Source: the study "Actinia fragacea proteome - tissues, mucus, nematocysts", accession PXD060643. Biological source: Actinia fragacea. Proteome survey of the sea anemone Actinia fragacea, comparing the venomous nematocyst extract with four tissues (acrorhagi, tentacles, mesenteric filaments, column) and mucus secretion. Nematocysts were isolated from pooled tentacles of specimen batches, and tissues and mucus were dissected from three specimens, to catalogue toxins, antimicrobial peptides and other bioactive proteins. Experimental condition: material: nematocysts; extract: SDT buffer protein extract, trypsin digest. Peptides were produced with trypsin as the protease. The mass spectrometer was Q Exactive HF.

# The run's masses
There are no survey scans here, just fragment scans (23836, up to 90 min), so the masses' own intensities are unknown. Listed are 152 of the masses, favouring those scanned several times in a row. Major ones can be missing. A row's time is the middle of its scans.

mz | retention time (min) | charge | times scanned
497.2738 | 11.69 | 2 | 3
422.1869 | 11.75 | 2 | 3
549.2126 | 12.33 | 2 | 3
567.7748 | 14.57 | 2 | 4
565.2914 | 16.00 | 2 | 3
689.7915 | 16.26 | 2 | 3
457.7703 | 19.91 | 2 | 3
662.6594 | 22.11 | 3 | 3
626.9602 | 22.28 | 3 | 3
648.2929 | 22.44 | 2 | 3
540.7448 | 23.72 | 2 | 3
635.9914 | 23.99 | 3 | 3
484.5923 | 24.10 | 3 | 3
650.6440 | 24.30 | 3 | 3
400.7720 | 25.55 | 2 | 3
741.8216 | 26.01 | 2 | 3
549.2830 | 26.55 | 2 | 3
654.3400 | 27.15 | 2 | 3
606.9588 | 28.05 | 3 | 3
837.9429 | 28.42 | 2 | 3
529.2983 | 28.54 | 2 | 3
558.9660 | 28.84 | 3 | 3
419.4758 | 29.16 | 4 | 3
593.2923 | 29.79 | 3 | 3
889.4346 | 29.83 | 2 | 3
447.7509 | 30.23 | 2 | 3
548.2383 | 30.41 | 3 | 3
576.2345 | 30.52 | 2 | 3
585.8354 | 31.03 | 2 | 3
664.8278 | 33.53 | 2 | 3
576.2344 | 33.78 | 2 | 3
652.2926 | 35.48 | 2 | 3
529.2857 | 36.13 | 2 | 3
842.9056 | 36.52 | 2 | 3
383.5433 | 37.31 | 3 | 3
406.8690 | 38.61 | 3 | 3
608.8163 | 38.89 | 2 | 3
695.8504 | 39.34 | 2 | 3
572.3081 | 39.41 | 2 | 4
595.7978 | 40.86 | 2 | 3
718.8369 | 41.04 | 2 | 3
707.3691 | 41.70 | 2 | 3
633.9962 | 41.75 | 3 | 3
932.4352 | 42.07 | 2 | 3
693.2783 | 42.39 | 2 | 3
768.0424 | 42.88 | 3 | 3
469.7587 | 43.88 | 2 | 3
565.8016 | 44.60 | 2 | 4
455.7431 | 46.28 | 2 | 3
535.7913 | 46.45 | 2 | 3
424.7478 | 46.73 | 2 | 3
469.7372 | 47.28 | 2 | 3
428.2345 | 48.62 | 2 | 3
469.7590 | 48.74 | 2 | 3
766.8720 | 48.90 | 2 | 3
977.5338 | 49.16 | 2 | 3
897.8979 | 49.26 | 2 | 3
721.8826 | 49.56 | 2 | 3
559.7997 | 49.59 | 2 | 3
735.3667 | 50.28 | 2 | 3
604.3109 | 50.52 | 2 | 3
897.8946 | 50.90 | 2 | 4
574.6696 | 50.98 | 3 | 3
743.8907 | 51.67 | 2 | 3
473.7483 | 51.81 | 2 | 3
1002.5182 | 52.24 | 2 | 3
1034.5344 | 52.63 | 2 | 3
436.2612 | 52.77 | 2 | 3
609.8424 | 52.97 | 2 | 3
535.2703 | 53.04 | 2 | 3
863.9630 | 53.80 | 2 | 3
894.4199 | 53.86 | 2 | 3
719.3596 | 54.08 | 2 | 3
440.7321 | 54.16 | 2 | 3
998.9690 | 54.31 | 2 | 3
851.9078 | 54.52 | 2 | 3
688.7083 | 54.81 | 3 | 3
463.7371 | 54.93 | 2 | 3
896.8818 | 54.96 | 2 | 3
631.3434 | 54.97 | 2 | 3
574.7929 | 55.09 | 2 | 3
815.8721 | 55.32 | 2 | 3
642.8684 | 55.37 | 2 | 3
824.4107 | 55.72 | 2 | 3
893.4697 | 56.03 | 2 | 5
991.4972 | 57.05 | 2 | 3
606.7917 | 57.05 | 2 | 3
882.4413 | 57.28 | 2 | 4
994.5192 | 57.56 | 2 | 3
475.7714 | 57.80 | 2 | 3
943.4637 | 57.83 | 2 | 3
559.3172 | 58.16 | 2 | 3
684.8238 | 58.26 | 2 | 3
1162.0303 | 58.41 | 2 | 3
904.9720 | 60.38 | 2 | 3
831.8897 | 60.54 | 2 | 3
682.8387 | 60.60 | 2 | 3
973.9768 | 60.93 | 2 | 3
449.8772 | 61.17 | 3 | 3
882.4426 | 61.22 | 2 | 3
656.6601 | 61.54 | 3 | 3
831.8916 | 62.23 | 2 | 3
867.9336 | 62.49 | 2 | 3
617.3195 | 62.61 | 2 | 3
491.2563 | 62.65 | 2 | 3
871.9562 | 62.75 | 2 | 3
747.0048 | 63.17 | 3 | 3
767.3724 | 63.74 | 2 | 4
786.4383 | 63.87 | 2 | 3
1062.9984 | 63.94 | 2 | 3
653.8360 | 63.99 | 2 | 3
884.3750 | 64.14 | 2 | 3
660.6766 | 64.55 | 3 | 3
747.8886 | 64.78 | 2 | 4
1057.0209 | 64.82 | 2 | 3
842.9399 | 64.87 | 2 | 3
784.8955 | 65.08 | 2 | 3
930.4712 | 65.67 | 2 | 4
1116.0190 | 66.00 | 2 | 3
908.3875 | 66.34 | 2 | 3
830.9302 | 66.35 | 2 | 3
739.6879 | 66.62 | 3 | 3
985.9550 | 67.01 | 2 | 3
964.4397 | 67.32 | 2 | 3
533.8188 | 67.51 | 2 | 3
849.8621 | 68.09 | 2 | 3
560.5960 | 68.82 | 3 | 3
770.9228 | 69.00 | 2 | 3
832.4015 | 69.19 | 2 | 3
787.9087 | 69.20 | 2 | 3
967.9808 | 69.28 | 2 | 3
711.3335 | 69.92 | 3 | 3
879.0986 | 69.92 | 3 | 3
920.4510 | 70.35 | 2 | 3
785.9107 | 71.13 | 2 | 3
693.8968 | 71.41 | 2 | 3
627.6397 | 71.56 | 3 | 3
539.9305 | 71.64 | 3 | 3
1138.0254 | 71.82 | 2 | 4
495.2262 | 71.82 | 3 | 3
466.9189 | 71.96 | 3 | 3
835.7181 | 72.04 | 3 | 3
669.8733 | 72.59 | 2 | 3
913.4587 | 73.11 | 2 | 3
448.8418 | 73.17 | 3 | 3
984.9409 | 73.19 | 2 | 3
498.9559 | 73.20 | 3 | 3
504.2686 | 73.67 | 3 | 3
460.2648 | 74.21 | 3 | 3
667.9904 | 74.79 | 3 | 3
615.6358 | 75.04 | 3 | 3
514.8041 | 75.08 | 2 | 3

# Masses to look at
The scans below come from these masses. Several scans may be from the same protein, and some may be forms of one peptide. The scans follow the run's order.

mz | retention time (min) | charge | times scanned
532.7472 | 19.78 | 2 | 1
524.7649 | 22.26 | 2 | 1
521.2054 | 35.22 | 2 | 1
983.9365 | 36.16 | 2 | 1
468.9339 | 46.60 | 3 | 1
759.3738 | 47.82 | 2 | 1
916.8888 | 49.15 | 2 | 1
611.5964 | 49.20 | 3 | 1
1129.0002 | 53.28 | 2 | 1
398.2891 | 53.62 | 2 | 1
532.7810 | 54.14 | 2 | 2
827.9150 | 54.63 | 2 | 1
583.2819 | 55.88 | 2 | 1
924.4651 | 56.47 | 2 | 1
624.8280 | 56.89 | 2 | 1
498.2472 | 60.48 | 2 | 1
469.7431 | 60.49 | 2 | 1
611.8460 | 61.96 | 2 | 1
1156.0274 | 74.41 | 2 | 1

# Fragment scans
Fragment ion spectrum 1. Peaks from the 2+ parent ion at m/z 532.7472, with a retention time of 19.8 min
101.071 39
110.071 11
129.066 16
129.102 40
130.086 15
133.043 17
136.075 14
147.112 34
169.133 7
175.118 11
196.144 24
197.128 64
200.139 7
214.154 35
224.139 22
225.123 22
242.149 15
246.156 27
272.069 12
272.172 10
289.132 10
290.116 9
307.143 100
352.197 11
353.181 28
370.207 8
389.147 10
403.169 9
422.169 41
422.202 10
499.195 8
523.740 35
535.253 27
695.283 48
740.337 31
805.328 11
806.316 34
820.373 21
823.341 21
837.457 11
Assignment: QLQC[Carbamidomethyl]LDC[Carbamidomethyl]K
Assignment confidence: high, 99%
Fragment ions:
101.071 39 a1
110.071 11 ?
129.066 16 ?
129.102 40 y1-H2O
130.086 15 y1-NH3
133.043 17 immonium C(cam)
136.075 14 ?
147.112 34 y1
169.133 7 ?
175.118 11 ?
196.144 24 ?
197.128 64 ?
200.139 7 ?
214.154 35 a2
224.139 22 b2-H2O
225.123 22 b2-NH3
242.149 15 b2
246.156 27 ?
272.069 12 ?
272.172 10 ?
289.132 10 y2-H2O
290.116 9 y2-NH3
307.143 100 y2
352.197 11 b3-H2O
353.181 28 b3-NH3
370.207 8 b3
389.147 10 int. C[Carbamidomethyl]LD
403.169 9 y6-H2O^2+
422.169 41 y3
422.202 10 ?
499.195 8 ?
523.740 35 precursor-H2O^2+
535.253 27 y4
695.283 48 y5
740.337 31 b6-H2O
805.328 11 y6-H2O
806.316 34 y6-NH3
820.373 21 ?
823.341 21 y6
837.457 11 ?

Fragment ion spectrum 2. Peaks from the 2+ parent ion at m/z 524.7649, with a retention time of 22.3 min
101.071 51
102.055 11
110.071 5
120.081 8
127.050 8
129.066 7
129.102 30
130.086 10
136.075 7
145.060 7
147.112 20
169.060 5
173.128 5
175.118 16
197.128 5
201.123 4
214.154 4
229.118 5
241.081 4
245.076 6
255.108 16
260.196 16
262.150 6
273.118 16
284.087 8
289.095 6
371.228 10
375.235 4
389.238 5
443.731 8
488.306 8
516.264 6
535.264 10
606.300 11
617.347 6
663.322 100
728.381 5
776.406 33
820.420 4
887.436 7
Assignment: GSQIGAC[Carbamidomethyl]ISR
Assignment confidence: high, 99%
Fragment ions:
101.071 51 immonium Q
102.055 11 ?
110.071 5 ?
120.081 8 ?
127.050 8 b2-H2O
129.066 7 int. GA
129.102 30 ?
130.086 10 ?
136.075 7 ?
145.060 7 b2
147.112 20 ?
169.060 5 ?
173.128 5 int. IS-CO
175.118 16 y1
197.128 5 ?
201.123 4 int. IS
214.154 4 ?
229.118 5 ?
241.081 4 ?
245.076 6 ?
255.108 16 b3-H2O
260.196 16 ?
262.150 6 y2
273.118 16 b3
284.087 8 ?
289.095 6 int. GAC[Carbamidomethyl]
371.228 10 ?
375.235 4 y3
389.238 5 ?
443.731 8 y8-H2O^2+
488.306 8 ?
516.264 6 ?
535.264 10 y4
606.300 11 y5
617.347 6 ?
663.322 100 y6
728.381 5 ?
776.406 33 y7
820.420 4 ?
887.436 7 y8-NH3

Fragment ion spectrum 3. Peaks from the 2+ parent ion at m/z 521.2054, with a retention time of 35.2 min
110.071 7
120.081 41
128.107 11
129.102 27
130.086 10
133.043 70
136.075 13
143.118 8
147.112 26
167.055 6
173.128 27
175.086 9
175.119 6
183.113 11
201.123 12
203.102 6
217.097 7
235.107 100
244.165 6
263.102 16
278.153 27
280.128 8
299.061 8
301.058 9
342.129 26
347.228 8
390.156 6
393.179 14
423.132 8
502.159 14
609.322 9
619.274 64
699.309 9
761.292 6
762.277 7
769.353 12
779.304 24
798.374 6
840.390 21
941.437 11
Assignment: DFC[Carbamidomethyl]PEDMK
Assignment confidence: high, 99%
Fragment ions:
110.071 7 ?
120.081 41 immonium F
128.107 11 ?
129.102 27 y1-H2O
130.086 10 y1-NH3
133.043 70 immonium C(cam)
136.075 13 ?
143.118 8 ?
147.112 26 y1
167.055 6 ?
173.128 27 ?
175.086 9 ?
175.119 6 ?
183.113 11 ?
201.123 12 ?
203.102 6 ?
217.097 7 ?
235.107 100 a2
244.165 6 ?
263.102 16 b2
278.153 27 y2
280.128 8 ?
299.061 8 ?
301.058 9 ?
342.129 26 int. PED
347.228 8 ?
390.156 6 y6^2+
393.179 14 y3
423.132 8 b3
502.159 14 int. C[Carbamidomethyl]PED
609.322 9 ?
619.274 64 y5
699.309 9 ?
761.292 6 y6-H2O
762.277 7 y6-NH3
769.353 12 ?
779.304 24 y6
798.374 6 ?
840.390 21 ?
941.437 11 ?
Likely interfering peptide: VTAC[Carbamidomethyl]FDSLK (2+, m/z 520.76): 201.12: b2, 347.23: y3, 609.32: y5, 769.35: y6, 840.39: y7, 941.44: y8

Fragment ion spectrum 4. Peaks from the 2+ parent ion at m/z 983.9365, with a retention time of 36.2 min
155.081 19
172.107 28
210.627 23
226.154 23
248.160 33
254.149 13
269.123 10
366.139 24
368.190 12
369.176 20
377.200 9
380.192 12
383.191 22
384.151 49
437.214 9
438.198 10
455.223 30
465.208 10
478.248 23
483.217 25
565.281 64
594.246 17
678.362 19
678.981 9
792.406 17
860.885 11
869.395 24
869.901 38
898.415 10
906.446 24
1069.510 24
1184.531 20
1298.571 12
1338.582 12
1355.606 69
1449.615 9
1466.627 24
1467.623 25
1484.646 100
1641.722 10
Assignment: DGGPGVEGNDYNNLSTETK
Assignment confidence: high, 99%
Fragment ions:
155.081 19 int. GP
172.107 28 ?
210.627 23 ?
226.154 23 ?
248.160 33 y2
254.149 13 int. PGV
269.123 10 int. GGPG
366.139 24 b5-H2O
368.190 12 ?
369.176 20 ?
377.200 9 y3
380.192 12 ?
383.191 22 int. PGVE
384.151 49 b5
437.214 9 ?
438.198 10 ?
455.223 30 a6
465.208 10 b6-H2O
478.248 23 y4
483.217 25 b6
565.281 64 y5
594.246 17 b7-H2O
678.362 19 y6
678.981 9 ?
792.406 17 y7
860.885 11 y16-NH3^2+
869.395 24 y16^2+
869.901 38 y16^2+ isotope
898.415 10 ?
906.446 24 y8
1069.510 24 y9
1184.531 20 y10
1298.571 12 y11
1338.582 12 y12-NH3
1355.606 69 y12
1449.615 9 ?
1466.627 24 y13-H2O
1467.623 25 y13-NH3
1484.646 100 y13
1641.722 10 ?

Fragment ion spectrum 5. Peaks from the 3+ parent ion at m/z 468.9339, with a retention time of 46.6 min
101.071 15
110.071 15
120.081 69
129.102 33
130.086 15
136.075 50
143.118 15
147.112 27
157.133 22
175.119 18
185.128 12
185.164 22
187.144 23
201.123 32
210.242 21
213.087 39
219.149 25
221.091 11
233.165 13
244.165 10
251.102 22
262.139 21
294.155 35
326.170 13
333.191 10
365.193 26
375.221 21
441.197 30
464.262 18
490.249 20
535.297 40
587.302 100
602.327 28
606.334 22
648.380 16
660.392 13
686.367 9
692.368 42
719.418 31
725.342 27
Assignment: LNHVAIAVPDLDK
Assignment confidence: high, 99%
Fragment ions:
101.071 15 ?
110.071 15 immonium H
120.081 69 ?
129.102 33 y1-H2O
130.086 15 y1-NH3
136.075 50 ?
143.118 15 ?
147.112 27 y1
157.133 22 ?
175.119 18 ?
185.128 12 ?
185.164 22 ?
187.144 23 ?
201.123 32 ?
210.242 21 ?
213.087 39 ?
219.149 25 ?
221.091 11 ?
233.165 13 ?
244.165 10 ?
251.102 22 ?
262.139 21 y2
294.155 35 y5^2+
326.170 13 int. PDL
333.191 10 ?
365.193 26 b3
375.221 21 y3
441.197 30 int. PDLD
464.262 18 b4
490.249 20 y4
535.297 40 b5
587.302 100 y5
602.327 28 ?
606.334 22 ?
648.380 16 b6
660.392 13 ?
686.367 9 y6
692.368 42 ?
719.418 31 b7
725.342 27 ?

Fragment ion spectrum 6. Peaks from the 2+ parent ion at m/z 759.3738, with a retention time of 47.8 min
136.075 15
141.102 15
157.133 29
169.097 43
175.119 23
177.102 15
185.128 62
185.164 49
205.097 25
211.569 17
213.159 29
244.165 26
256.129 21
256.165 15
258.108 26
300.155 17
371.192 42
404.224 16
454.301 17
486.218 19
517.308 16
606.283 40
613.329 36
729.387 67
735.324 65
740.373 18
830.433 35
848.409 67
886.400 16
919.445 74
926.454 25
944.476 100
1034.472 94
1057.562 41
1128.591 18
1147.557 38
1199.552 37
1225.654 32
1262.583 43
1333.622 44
Assignment: IAADLDALESDQTR
Assignment confidence: high, 99%
Fragment ions:
136.075 15 ?
141.102 15 ?
157.133 29 a2
169.097 43 ?
175.119 23 y1
177.102 15 ?
185.128 62 b2
185.164 49 ?
205.097 25 ?
211.569 17 ?
213.159 29 ?
244.165 26 ?
256.129 21 ?
256.165 15 b3
258.108 26 int. AAD
300.155 17 int. ADL
371.192 42 b4
404.224 16 y3
454.301 17 ?
486.218 19 ?
517.308 16 ?
606.283 40 y5
613.329 36 ?
729.387 67 ?
735.324 65 y6
740.373 18 ?
830.433 35 ?
848.409 67 y7
886.400 16 ?
919.445 74 y8
926.454 25 ?
944.476 100 ?
1034.472 94 y9
1057.562 41 ?
1128.591 18 ?
1147.557 38 y10
1199.552 37 ?
1225.654 32 ?
1262.583 43 y11
1333.622 44 y12
Likely interfering peptide: GFSPAINTPDQITR (2+, m/z 758.89): 205.10: b2, 517.31: y4, 729.39: y6, 830.43: y7, 944.48: y8, 1057.56: y9, 1128.59: y10, 1225.65: y11

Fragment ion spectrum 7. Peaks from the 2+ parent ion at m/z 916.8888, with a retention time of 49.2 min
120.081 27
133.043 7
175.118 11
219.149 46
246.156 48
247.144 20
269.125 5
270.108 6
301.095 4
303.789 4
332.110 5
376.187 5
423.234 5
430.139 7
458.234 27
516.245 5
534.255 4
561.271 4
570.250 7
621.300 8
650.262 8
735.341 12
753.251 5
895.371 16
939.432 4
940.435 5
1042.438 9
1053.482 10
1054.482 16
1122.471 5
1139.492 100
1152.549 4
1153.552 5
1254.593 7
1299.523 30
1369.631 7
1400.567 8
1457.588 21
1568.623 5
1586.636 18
Assignment: FVEGTC[Carbamidomethyl]PFC[Carbamidomethyl]NYPDAR
Assignment confidence: high, 99%
Fragment ions:
120.081 27 immonium F
133.043 7 immonium C(cam)
175.118 11 y1
219.149 46 a2
246.156 48 y2
247.144 20 b2
269.125 5 ?
270.108 6 ?
301.095 4 ?
303.789 4 ?
332.110 5 ?
376.187 5 b3
423.234 5 ?
430.139 7 ?
458.234 27 y4
516.245 5 b5-H2O
534.255 4 b5
561.271 4 ?
570.250 7 y9^2+
621.300 8 y5
650.262 8 y10^2+
735.341 12 y6
753.251 5 ?
895.371 16 y7
939.432 4 ?
940.435 5 ?
1042.438 9 y8
1053.482 10 ?
1054.482 16 ?
1122.471 5 y9-NH3
1139.492 100 y9
1152.549 4 ?
1153.552 5 ?
1254.593 7 ?
1299.523 30 y10
1369.631 7 ?
1400.567 8 y11
1457.588 21 y12
1568.623 5 y13-H2O
1586.636 18 y13

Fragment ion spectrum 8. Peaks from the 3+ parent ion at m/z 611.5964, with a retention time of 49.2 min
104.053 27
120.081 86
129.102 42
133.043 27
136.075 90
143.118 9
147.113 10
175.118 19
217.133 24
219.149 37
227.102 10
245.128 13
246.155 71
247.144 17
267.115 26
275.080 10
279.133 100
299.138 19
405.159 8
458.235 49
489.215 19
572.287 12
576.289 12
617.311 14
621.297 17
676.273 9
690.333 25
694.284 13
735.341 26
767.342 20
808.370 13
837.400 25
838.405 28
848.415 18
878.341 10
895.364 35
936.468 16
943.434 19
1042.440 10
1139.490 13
The same neutral mass as scan 7, at another charge and at about the same time. Shared peaks include that scan's y1, y2, y4, y5, y6, y7, y8 and y9.
Assignment: FVEGTC[Carbamidomethyl]PFC[Carbamidomethyl]NYPDAR
Assignment confidence: high, 99%
Fragment ions:
104.053 27 ?
120.081 86 immonium F
129.102 42 ?
133.043 27 immonium C(cam)
136.075 90 immonium Y
143.118 9 ?
147.113 10 ?
175.118 19 y1
217.133 24 int. PF-CO
219.149 37 a2
227.102 10 ?
245.128 13 int. PF
246.155 71 y2
247.144 17 b2
267.115 26 ?
275.080 10 int. C[Carbamidomethyl]N
279.133 100 ?
299.138 19 ?
405.159 8 int. C[Carbamidomethyl]PF
458.235 49 y4
489.215 19 ?
572.287 12 ?
576.289 12 ?
617.311 14 ?
621.297 17 y5
676.273 9 b6-H2O
690.333 25 ?
694.284 13 b6
735.341 26 y6
767.342 20 ?
808.370 13 ?
837.400 25 ?
838.405 28 ?
848.415 18 ?
878.341 10 y7-NH3
895.364 35 y7
936.468 16 ?
943.434 19 ?
1042.440 10 y8
1139.490 13 y9

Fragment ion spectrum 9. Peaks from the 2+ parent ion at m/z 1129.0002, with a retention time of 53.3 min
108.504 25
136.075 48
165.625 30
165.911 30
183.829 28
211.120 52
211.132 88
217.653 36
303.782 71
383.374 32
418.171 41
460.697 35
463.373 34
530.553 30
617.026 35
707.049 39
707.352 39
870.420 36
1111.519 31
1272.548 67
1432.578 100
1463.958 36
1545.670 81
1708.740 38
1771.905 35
Assignment: GYNTLYIC[Carbamidomethyl]GTDEYGTATETK
Assignment confidence: fairly high, 90%
Fragment ions:
108.504 25 ?
136.075 48 immonium Y
165.625 30 ?
165.911 30 ?
183.829 28 ?
211.120 52 ?
211.132 88 ?
217.653 36 ?
303.782 71 ?
383.374 32 ?
418.171 41 b4-H2O
460.697 35 ?
463.373 34 ?
530.553 30 ?
617.026 35 ?
707.049 39 ?
707.352 39 y7
870.420 36 y8
1111.519 31 ?
1272.548 67 y12
1432.578 100 y13
1463.958 36 ?
1545.670 81 y14
1708.740 38 b15
1771.905 35 ?

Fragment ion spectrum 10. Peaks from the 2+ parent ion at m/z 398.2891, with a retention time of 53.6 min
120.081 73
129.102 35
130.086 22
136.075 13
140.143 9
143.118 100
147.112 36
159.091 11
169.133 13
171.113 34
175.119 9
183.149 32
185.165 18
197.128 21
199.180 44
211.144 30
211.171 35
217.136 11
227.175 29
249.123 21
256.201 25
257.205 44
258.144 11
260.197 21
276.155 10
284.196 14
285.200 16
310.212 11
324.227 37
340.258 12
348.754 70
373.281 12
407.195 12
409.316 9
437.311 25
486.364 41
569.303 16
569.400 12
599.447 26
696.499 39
Assignment: VPILLIK
Assignment confidence: low, 45%
Not ruled out: VPLLLIK (low, 45%)
The I/L forms fit the peaks equally well.
Fragment ions for the leading candidate:
120.081 73 ?
129.102 35 y1-H2O
130.086 22 y1-NH3
136.075 13 ?
140.143 9 ?
143.118 100 ?
147.112 36 y1
159.091 11 ?
169.133 13 a2
171.113 34 ?
175.119 9 ?
183.149 32 ?
185.165 18 ?
197.128 21 b2
199.180 44 ?
211.144 30 ?
211.171 35 ?
217.136 11 ?
227.175 29 ?
249.123 21 ?
256.201 25 ?
257.205 44 ?
258.144 11 ?
260.197 21 y2
276.155 10 ?
284.196 14 ?
285.200 16 ?
310.212 11 b3
324.227 37 int. PIL
340.258 12 int. ILL
348.754 70 y6^2+
373.281 12 y3
407.195 12 ?
409.316 9 ?
437.311 25 int. PILL
486.364 41 y4
569.303 16 ?
569.400 12 ?
599.447 26 y5
696.499 39 y6

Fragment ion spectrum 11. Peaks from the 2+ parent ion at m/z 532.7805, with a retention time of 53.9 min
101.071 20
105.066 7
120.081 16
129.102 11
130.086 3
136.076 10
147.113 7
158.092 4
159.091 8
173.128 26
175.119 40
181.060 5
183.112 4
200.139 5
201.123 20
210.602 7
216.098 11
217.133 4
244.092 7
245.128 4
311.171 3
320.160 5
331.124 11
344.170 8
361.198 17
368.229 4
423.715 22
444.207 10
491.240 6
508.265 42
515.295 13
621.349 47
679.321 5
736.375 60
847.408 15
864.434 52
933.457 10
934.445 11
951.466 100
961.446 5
Assignment: ISQDIFWR
Assignment confidence: high, 99%
Fragment ions:
101.071 20 immonium Q
105.066 7 ?
120.081 16 immonium F
129.102 11 ?
130.086 3 ?
136.076 10 ?
147.113 7 ?
158.092 4 y1-NH3
159.091 8 immonium W
173.128 26 a2
175.119 40 y1
181.060 5 ?
183.112 4 b2-H2O
200.139 5 ?
201.123 20 b2
210.602 7 ?
216.098 11 int. SQ
217.133 4 ?
244.092 7 int. QD
245.128 4 ?
311.171 3 b3-H2O
320.160 5 ?
331.124 11 int. SQD
344.170 8 y2-NH3
361.198 17 y2
368.229 4 ?
423.715 22 y6-H2O^2+
444.207 10 b4
491.240 6 y3-NH3
508.265 42 y3
515.295 13 ?
621.349 47 y4
679.321 5 ?
736.375 60 y5
847.408 15 y6-NH3
864.434 52 y6
933.457 10 y7-H2O
934.445 11 y7-NH3
951.466 100 y7
961.446 5 ?

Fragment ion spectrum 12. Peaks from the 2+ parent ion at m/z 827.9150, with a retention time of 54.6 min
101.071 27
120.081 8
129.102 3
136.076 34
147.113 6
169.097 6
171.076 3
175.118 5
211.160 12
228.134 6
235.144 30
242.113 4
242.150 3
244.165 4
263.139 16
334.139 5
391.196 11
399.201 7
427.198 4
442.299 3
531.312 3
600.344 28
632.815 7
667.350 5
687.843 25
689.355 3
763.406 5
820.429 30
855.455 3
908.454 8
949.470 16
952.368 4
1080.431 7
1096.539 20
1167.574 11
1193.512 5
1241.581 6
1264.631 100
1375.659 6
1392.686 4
Assignment: YVQPAFEGYPTLNR
Assignment confidence: high, 99%
Fragment ions:
101.071 27 immonium Q
120.081 8 immonium F
129.102 3 ?
136.076 34 immonium Y
147.113 6 ?
169.097 6 int. PA
171.076 3 ?
175.118 5 y1
211.160 12 ?
228.134 6 int. VQ
235.144 30 a2
242.113 4 ?
242.150 3 ?
244.165 4 ?
263.139 16 b2
334.139 5 int. FEG
391.196 11 b3
399.201 7 ?
427.198 4 ?
442.299 3 ?
531.312 3 ?
600.344 28 y5
632.815 7 y11^2+
667.350 5 ?
687.843 25 y12-H2O^2+
689.355 3 ?
763.406 5 y6
820.429 30 y7
855.455 3 ?
908.454 8 ?
949.470 16 y8
952.368 4 ?
1080.431 7 ?
1096.539 20 y9
1167.574 11 y10
1193.512 5 ?
1241.581 6 ?
1264.631 100 y11
1375.659 6 y12-NH3
1392.686 4 y12

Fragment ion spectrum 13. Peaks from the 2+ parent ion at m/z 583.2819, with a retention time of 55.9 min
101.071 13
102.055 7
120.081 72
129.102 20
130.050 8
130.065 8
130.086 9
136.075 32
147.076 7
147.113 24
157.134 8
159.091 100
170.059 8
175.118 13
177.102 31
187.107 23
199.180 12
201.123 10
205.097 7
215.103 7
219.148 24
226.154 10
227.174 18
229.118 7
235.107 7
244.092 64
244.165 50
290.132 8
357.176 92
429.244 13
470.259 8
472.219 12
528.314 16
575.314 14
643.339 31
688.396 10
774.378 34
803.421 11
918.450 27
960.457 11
Assignment: GFWMDVGQPK via the M+1 peak
Assignment confidence: high, 99%
Fragment ions:
101.071 13 immonium Q
102.055 7 ?
120.081 72 immonium F
129.102 20 y1-H2O
130.050 8 ?
130.065 8 ?
130.086 9 y1-NH3
136.075 32 ?
147.076 7 ?
147.113 24 y1
157.134 8 ?
159.091 100 immonium W
170.059 8 ?
175.118 13 ?
177.102 31 a2
187.107 23 int. DV-CO
199.180 12 ?
201.123 10 ?
205.097 7 b2
215.103 7 int. DV
219.148 24 ?
226.154 10 y2-H2O
227.174 18 ?
229.118 7 ?
235.107 7 ?
244.092 64 ?
244.165 50 y2
290.132 8 ?
357.176 92 ?
429.244 13 y4
470.259 8 ?
472.219 12 y8-NH3^2+
528.314 16 y5
575.314 14 ?
643.339 31 y6
688.396 10 ?
774.378 34 y7
803.421 11 ?
918.450 27 ?
960.457 11 y8

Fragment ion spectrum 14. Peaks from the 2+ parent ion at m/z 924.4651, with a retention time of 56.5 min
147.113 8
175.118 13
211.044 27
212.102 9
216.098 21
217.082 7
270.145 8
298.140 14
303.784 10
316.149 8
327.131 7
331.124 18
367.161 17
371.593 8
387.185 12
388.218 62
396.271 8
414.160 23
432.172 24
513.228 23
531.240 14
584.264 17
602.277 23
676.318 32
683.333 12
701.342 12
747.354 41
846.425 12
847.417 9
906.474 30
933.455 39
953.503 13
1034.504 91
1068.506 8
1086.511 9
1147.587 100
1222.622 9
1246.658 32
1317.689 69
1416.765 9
Assignment: SQDTVAVITSVAGNC[Carbamidomethyl]VAR
Assignment confidence: high, 99%
Fragment ions:
147.113 8 ?
175.118 13 y1
211.044 27 ?
212.102 9 ?
216.098 21 b2
217.082 7 int. DT
270.145 8 ?
298.140 14 int. DTV-H2O
303.784 10 ?
316.149 8 int. DTV
327.131 7 ?
331.124 18 b3
367.161 17 ?
371.593 8 ?
387.185 12 int. DTVA
388.218 62 ?
396.271 8 ?
414.160 23 b4-H2O
432.172 24 b4
513.228 23 b5-H2O
531.240 14 b5
584.264 17 b6-H2O
602.277 23 b6
676.318 32 y6
683.333 12 b7-H2O
701.342 12 b7
747.354 41 y7
846.425 12 y8
847.417 9 ?
906.474 30 ?
933.455 39 y9
953.503 13 ?
1034.504 91 y10
1068.506 8 ?
1086.511 9 ?
1147.587 100 y11
1222.622 9 ?
1246.658 32 y12
1317.689 69 y13
1416.765 9 y14

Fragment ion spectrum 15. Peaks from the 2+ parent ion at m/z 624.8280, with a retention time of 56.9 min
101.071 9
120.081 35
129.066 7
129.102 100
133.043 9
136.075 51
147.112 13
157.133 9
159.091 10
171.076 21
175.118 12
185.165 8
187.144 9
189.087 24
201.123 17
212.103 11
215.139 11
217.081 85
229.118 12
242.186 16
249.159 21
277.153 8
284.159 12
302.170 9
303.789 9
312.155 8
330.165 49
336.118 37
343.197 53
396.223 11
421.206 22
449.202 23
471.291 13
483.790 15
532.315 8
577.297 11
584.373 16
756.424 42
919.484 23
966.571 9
Assignment: TDLYGDLKPNL
Assignment confidence: high, 99%
Fragment ions:
101.071 9 ?
120.081 35 ?
129.066 7 ?
129.102 100 ?
133.043 9 ?
136.075 51 immonium Y
147.112 13 ?
157.133 9 ?
159.091 10 ?
171.076 21 ?
175.118 12 ?
185.165 8 ?
187.144 9 ?
189.087 24 a2
201.123 17 ?
212.103 11 int. PN
215.139 11 ?
217.081 85 b2
229.118 12 y2-NH3
242.186 16 int. LK
249.159 21 int. LY-CO
277.153 8 int. LY
284.159 12 ?
302.170 9 a3
303.789 9 ?
312.155 8 b3-H2O
330.165 49 b3
336.118 37 int. YGD
343.197 53 y3
396.223 11 ?
421.206 22 ?
449.202 23 int. DLYG
471.291 13 y4
483.790 15 ?
532.315 8 ?
577.297 11 ?
584.373 16 y5
756.424 42 y7
919.484 23 y8
966.571 9 ?

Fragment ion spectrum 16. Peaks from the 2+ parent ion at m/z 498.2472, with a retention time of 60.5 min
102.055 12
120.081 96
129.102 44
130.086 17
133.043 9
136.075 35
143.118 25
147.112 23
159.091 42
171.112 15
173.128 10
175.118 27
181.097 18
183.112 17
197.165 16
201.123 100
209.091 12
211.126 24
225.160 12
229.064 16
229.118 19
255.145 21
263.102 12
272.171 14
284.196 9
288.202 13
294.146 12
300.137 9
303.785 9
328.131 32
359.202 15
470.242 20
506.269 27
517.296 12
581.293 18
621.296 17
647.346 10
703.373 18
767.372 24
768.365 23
Assignment: DLWSM[Oxidation]LSK
Assignment confidence: fairly high, 90%
Fragment ions:
102.055 12 ?
120.081 96 ?
129.102 44 y1-H2O
130.086 17 y1-NH3
133.043 9 ?
136.075 35 ?
143.118 25 ?
147.112 23 y1
159.091 42 immonium W
171.112 15 ?
173.128 10 ?
175.118 27 ?
181.097 18 ?
183.112 17 ?
197.165 16 ?
201.123 100 a2
209.091 12 ?
211.126 24 ?
225.160 12 ?
229.064 16 ?
229.118 19 b2
255.145 21 ?
263.102 12 ?
272.171 14 ?
284.196 9 ?
288.202 13 ?
294.146 12 ?
300.137 9 ?
303.785 9 ?
328.131 32 ?
359.202 15 ?
470.242 20 ?
506.269 27 ?
517.296 12 y5-CH4SO
581.293 18 y5
621.296 17 ?
647.346 10 ?
703.373 18 y6-CH4SO
767.372 24 y6
768.365 23 ?

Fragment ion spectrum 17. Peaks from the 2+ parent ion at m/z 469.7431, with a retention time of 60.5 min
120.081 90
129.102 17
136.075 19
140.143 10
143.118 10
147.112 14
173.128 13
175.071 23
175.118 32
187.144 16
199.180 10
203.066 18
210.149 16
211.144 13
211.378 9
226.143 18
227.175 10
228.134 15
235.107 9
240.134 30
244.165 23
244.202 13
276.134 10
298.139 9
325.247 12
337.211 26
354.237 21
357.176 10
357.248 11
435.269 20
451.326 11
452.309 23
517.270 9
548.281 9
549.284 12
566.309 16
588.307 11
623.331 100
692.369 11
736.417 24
Assignment: DSLGMFLR
Assignment confidence: high, 99%
Fragment ions:
120.081 90 immonium F
129.102 17 ?
136.075 19 ?
140.143 10 ?
143.118 10 ?
147.112 14 ?
173.128 13 ?
175.071 23 a2
175.118 32 y1
187.144 16 ?
199.180 10 ?
203.066 18 b2
210.149 16 ?
211.144 13 ?
211.378 9 ?
226.143 18 ?
227.175 10 ?
228.134 15 ?
235.107 9 ?
240.134 30 ?
244.165 23 ?
244.202 13 ?
276.134 10 ?
298.139 9 b3-H2O
325.247 12 ?
337.211 26 ?
354.237 21 ?
357.176 10 ?
357.248 11 ?
435.269 20 y3
451.326 11 ?
452.309 23 ?
517.270 9 ?
548.281 9 ?
549.284 12 y4-NH3
566.309 16 y4
588.307 11 ?
623.331 100 y5
692.369 11 ?
736.417 24 y6

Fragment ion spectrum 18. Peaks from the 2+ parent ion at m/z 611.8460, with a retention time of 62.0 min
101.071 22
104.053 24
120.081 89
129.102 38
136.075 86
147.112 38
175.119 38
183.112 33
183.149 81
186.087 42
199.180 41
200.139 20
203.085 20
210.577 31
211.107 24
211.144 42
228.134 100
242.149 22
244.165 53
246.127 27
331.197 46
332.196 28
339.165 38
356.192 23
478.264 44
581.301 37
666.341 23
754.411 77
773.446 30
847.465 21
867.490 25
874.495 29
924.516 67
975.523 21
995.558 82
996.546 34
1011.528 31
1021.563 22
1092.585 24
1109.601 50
Assignment: INAGLYIFSPK
Assignment confidence: high, 99%
Fragment ions:
101.071 22 ?
104.053 24 ?
120.081 89 immonium F
129.102 38 y1-H2O
136.075 86 immonium Y
147.112 38 y1
175.119 38 ?
183.112 33 ?
183.149 81 ?
186.087 42 int. NA
199.180 41 ?
200.139 20 a2
203.085 20 ?
210.577 31 ?
211.107 24 b2-NH3
211.144 42 ?
228.134 100 b2
242.149 22 int. AGL
244.165 53 y2
246.127 27 ?
331.197 46 y3
332.196 28 ?
339.165 38 b4-NH3
356.192 23 b4
478.264 44 y4
581.301 37 ?
666.341 23 ?
754.411 77 y6
773.446 30 ?
847.465 21 ?
867.490 25 y7
874.495 29 ?
924.516 67 y8
975.523 21 ?
995.558 82 y9
996.546 34 ?
1011.528 31 ?
1021.563 22 ?
1092.585 24 ?
1109.601 50 y10

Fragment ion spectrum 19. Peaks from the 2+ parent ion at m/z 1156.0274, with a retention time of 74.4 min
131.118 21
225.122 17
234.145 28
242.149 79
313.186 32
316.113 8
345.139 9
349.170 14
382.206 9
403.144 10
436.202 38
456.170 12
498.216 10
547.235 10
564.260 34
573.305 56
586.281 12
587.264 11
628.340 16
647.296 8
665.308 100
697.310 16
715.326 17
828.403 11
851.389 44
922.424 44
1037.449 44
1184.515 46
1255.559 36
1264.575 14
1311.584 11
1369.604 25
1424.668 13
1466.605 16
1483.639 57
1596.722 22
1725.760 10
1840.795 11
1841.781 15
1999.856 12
Assignment: IQASADEINNAFDAWTQSDSK
Assignment confidence: high, 99%
Fragment ions:
131.118 21 ?
225.122 17 b2-NH3
234.145 28 y2
242.149 79 b2
313.186 32 b3
316.113 8 int. ADE
345.139 9 int. ASAD
349.170 14 y3
382.206 9 b4-H2O
403.144 10 int. SADE
436.202 38 y4
456.170 12 ?
498.216 10 ?
547.235 10 y5-NH3
564.260 34 y5
573.305 56 ?
586.281 12 b6
587.264 11 ?
628.340 16 ?
647.296 8 y6-H2O
665.308 100 y6
697.310 16 b7-H2O
715.326 17 b7
828.403 11 b8
851.389 44 y7
922.424 44 y8
1037.449 44 y9
1184.515 46 y10
1255.559 36 y11
1264.575 14 ?
1311.584 11 ?
1369.604 25 y12
1424.668 13 ?
1466.605 16 y13-NH3
1483.639 57 y13
1596.722 22 y14
1725.760 10 y15
1840.795 11 y16
1841.781 15 ?
1999.856 12 ?

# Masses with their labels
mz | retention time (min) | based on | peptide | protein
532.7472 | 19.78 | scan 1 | QLQC[Carbamidomethyl]LDC[Carbamidomethyl]K | Methionine--tRNA ligase, cytoplasmic (A0A6P8J327)
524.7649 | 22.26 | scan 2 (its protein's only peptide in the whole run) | GSQIGAC[Carbamidomethyl]ISR | pyridoxal 5'-phosphate synthase (A0A6P8IVC3) (rests on one peptide)
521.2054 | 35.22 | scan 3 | DFC[Carbamidomethyl]PEDMK | Uncharacterized protein LOC116300956 (A0A6P8IGA3)
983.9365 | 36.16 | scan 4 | DGGPGVEGNDYNNLSTETK | Uncharacterized protein LOC116300956 (A0A6P8IGA3)
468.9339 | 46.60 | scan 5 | LNHVAIAVPDLDK | Methylmalonyl-CoA epimerase, mitochondrial (A0A6P8J344)
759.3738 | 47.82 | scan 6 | IAADLDALESDQTR | U5 small nuclear ribonucleoprotein 200 kDa helicase (A0A6P8IKU8)
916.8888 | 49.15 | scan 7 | FVEGTC[Carbamidomethyl]PFC[Carbamidomethyl]NYPDAR | Methionine--tRNA ligase, cytoplasmic (A0A6P8J327)
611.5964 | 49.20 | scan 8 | FVEGTC[Carbamidomethyl]PFC[Carbamidomethyl]NYPDAR | Methionine--tRNA ligase, cytoplasmic (A0A6P8J327)
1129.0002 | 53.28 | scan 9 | GYNTLYIC[Carbamidomethyl]GTDEYGTATETK | Methionine--tRNA ligase, cytoplasmic (A0A6P8J327)
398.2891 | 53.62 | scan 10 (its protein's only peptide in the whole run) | VPILLIK (I or L uncertain) | Tetratricopeptide repeat protein 7B-like (A0A6P8HKX0) (rests on one peptide)
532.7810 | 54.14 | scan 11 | ISQDIFWR | Methionine--tRNA ligase, cytoplasmic (A0A6P8J327)
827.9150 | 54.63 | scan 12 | YVQPAFEGYPTLNR | U5 small nuclear ribonucleoprotein 200 kDa helicase (A0A6P8IKU8)
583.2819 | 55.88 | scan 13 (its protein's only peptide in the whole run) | GFWMDVGQPK via the M+1 peak | mannose-1-phosphate guanylyltransferase (A0A6P8I3R2) (rests on one peptide)
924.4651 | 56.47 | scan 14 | SQDTVAVITSVAGNC[Carbamidomethyl]VAR | Glutamyl aminopeptidase-like (A0A6P8IDN8)
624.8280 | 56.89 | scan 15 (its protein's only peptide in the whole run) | TDLYGDLKPNL | Deaminated glutathione amidase-like (A0A6P8I0L1) (rests on one peptide)
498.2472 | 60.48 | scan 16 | DLWSM[Oxidation]LSK | Glutamyl aminopeptidase-like (A0A6P8IDN8)
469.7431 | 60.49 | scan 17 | DSLGMFLR | U5 small nuclear ribonucleoprotein 200 kDa helicase (A0A6P8IKU8)
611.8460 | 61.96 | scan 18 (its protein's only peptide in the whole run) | INAGLYIFSPK | mannose-1-phosphate guanylyltransferase (A0A6P8I3R2) (rests on one peptide)
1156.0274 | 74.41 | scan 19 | IQASADEINNAFDAWTQSDSK | Methionine--tRNA ligase, cytoplasmic (A0A6P8J327)

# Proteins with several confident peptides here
- Scans 1, 7, 8, 9, 11 and 19: 5 peptides of Methionine--tRNA ligase, cytoplasmic (LOC116307821, A0A6P8J327, Actinia tenebrosa). These scans cover residues 273-293, 349-368, 412-419, 433-440 and 447-461 of its 890 residues.
- Scans 3 and 4: 2 peptides of Uncharacterized protein LOC116300956 (LOC116300956, A0A6P8IGA3, Actinia tenebrosa). These scans cover residues 61-79 and 305-312 of its 329 residues.
- Scans 6, 12 and 17: 3 peptides of U5 small nuclear ribonucleoprotein 200 kDa helicase (LOC116302199, A0A6P8IKU8, Actinia tenebrosa). These scans cover residues 382-395, 462-475 and 738-745 of its 2131 residues.
- Scans 13 and 18: 2 peptides of mannose-1-phosphate guanylyltransferase (LOC116298247, A0A6P8I3R2, Actinia tenebrosa). These scans cover residues 171-181 and 214-223 of its 360 residues.
- Scans 14 and 16: 2 peptides of Glutamyl aminopeptidase-like (LOC116299876, A0A6P8IDN8, Actinia tenebrosa). These scans cover residues 561-568 and 896-913 of its 1081 residues.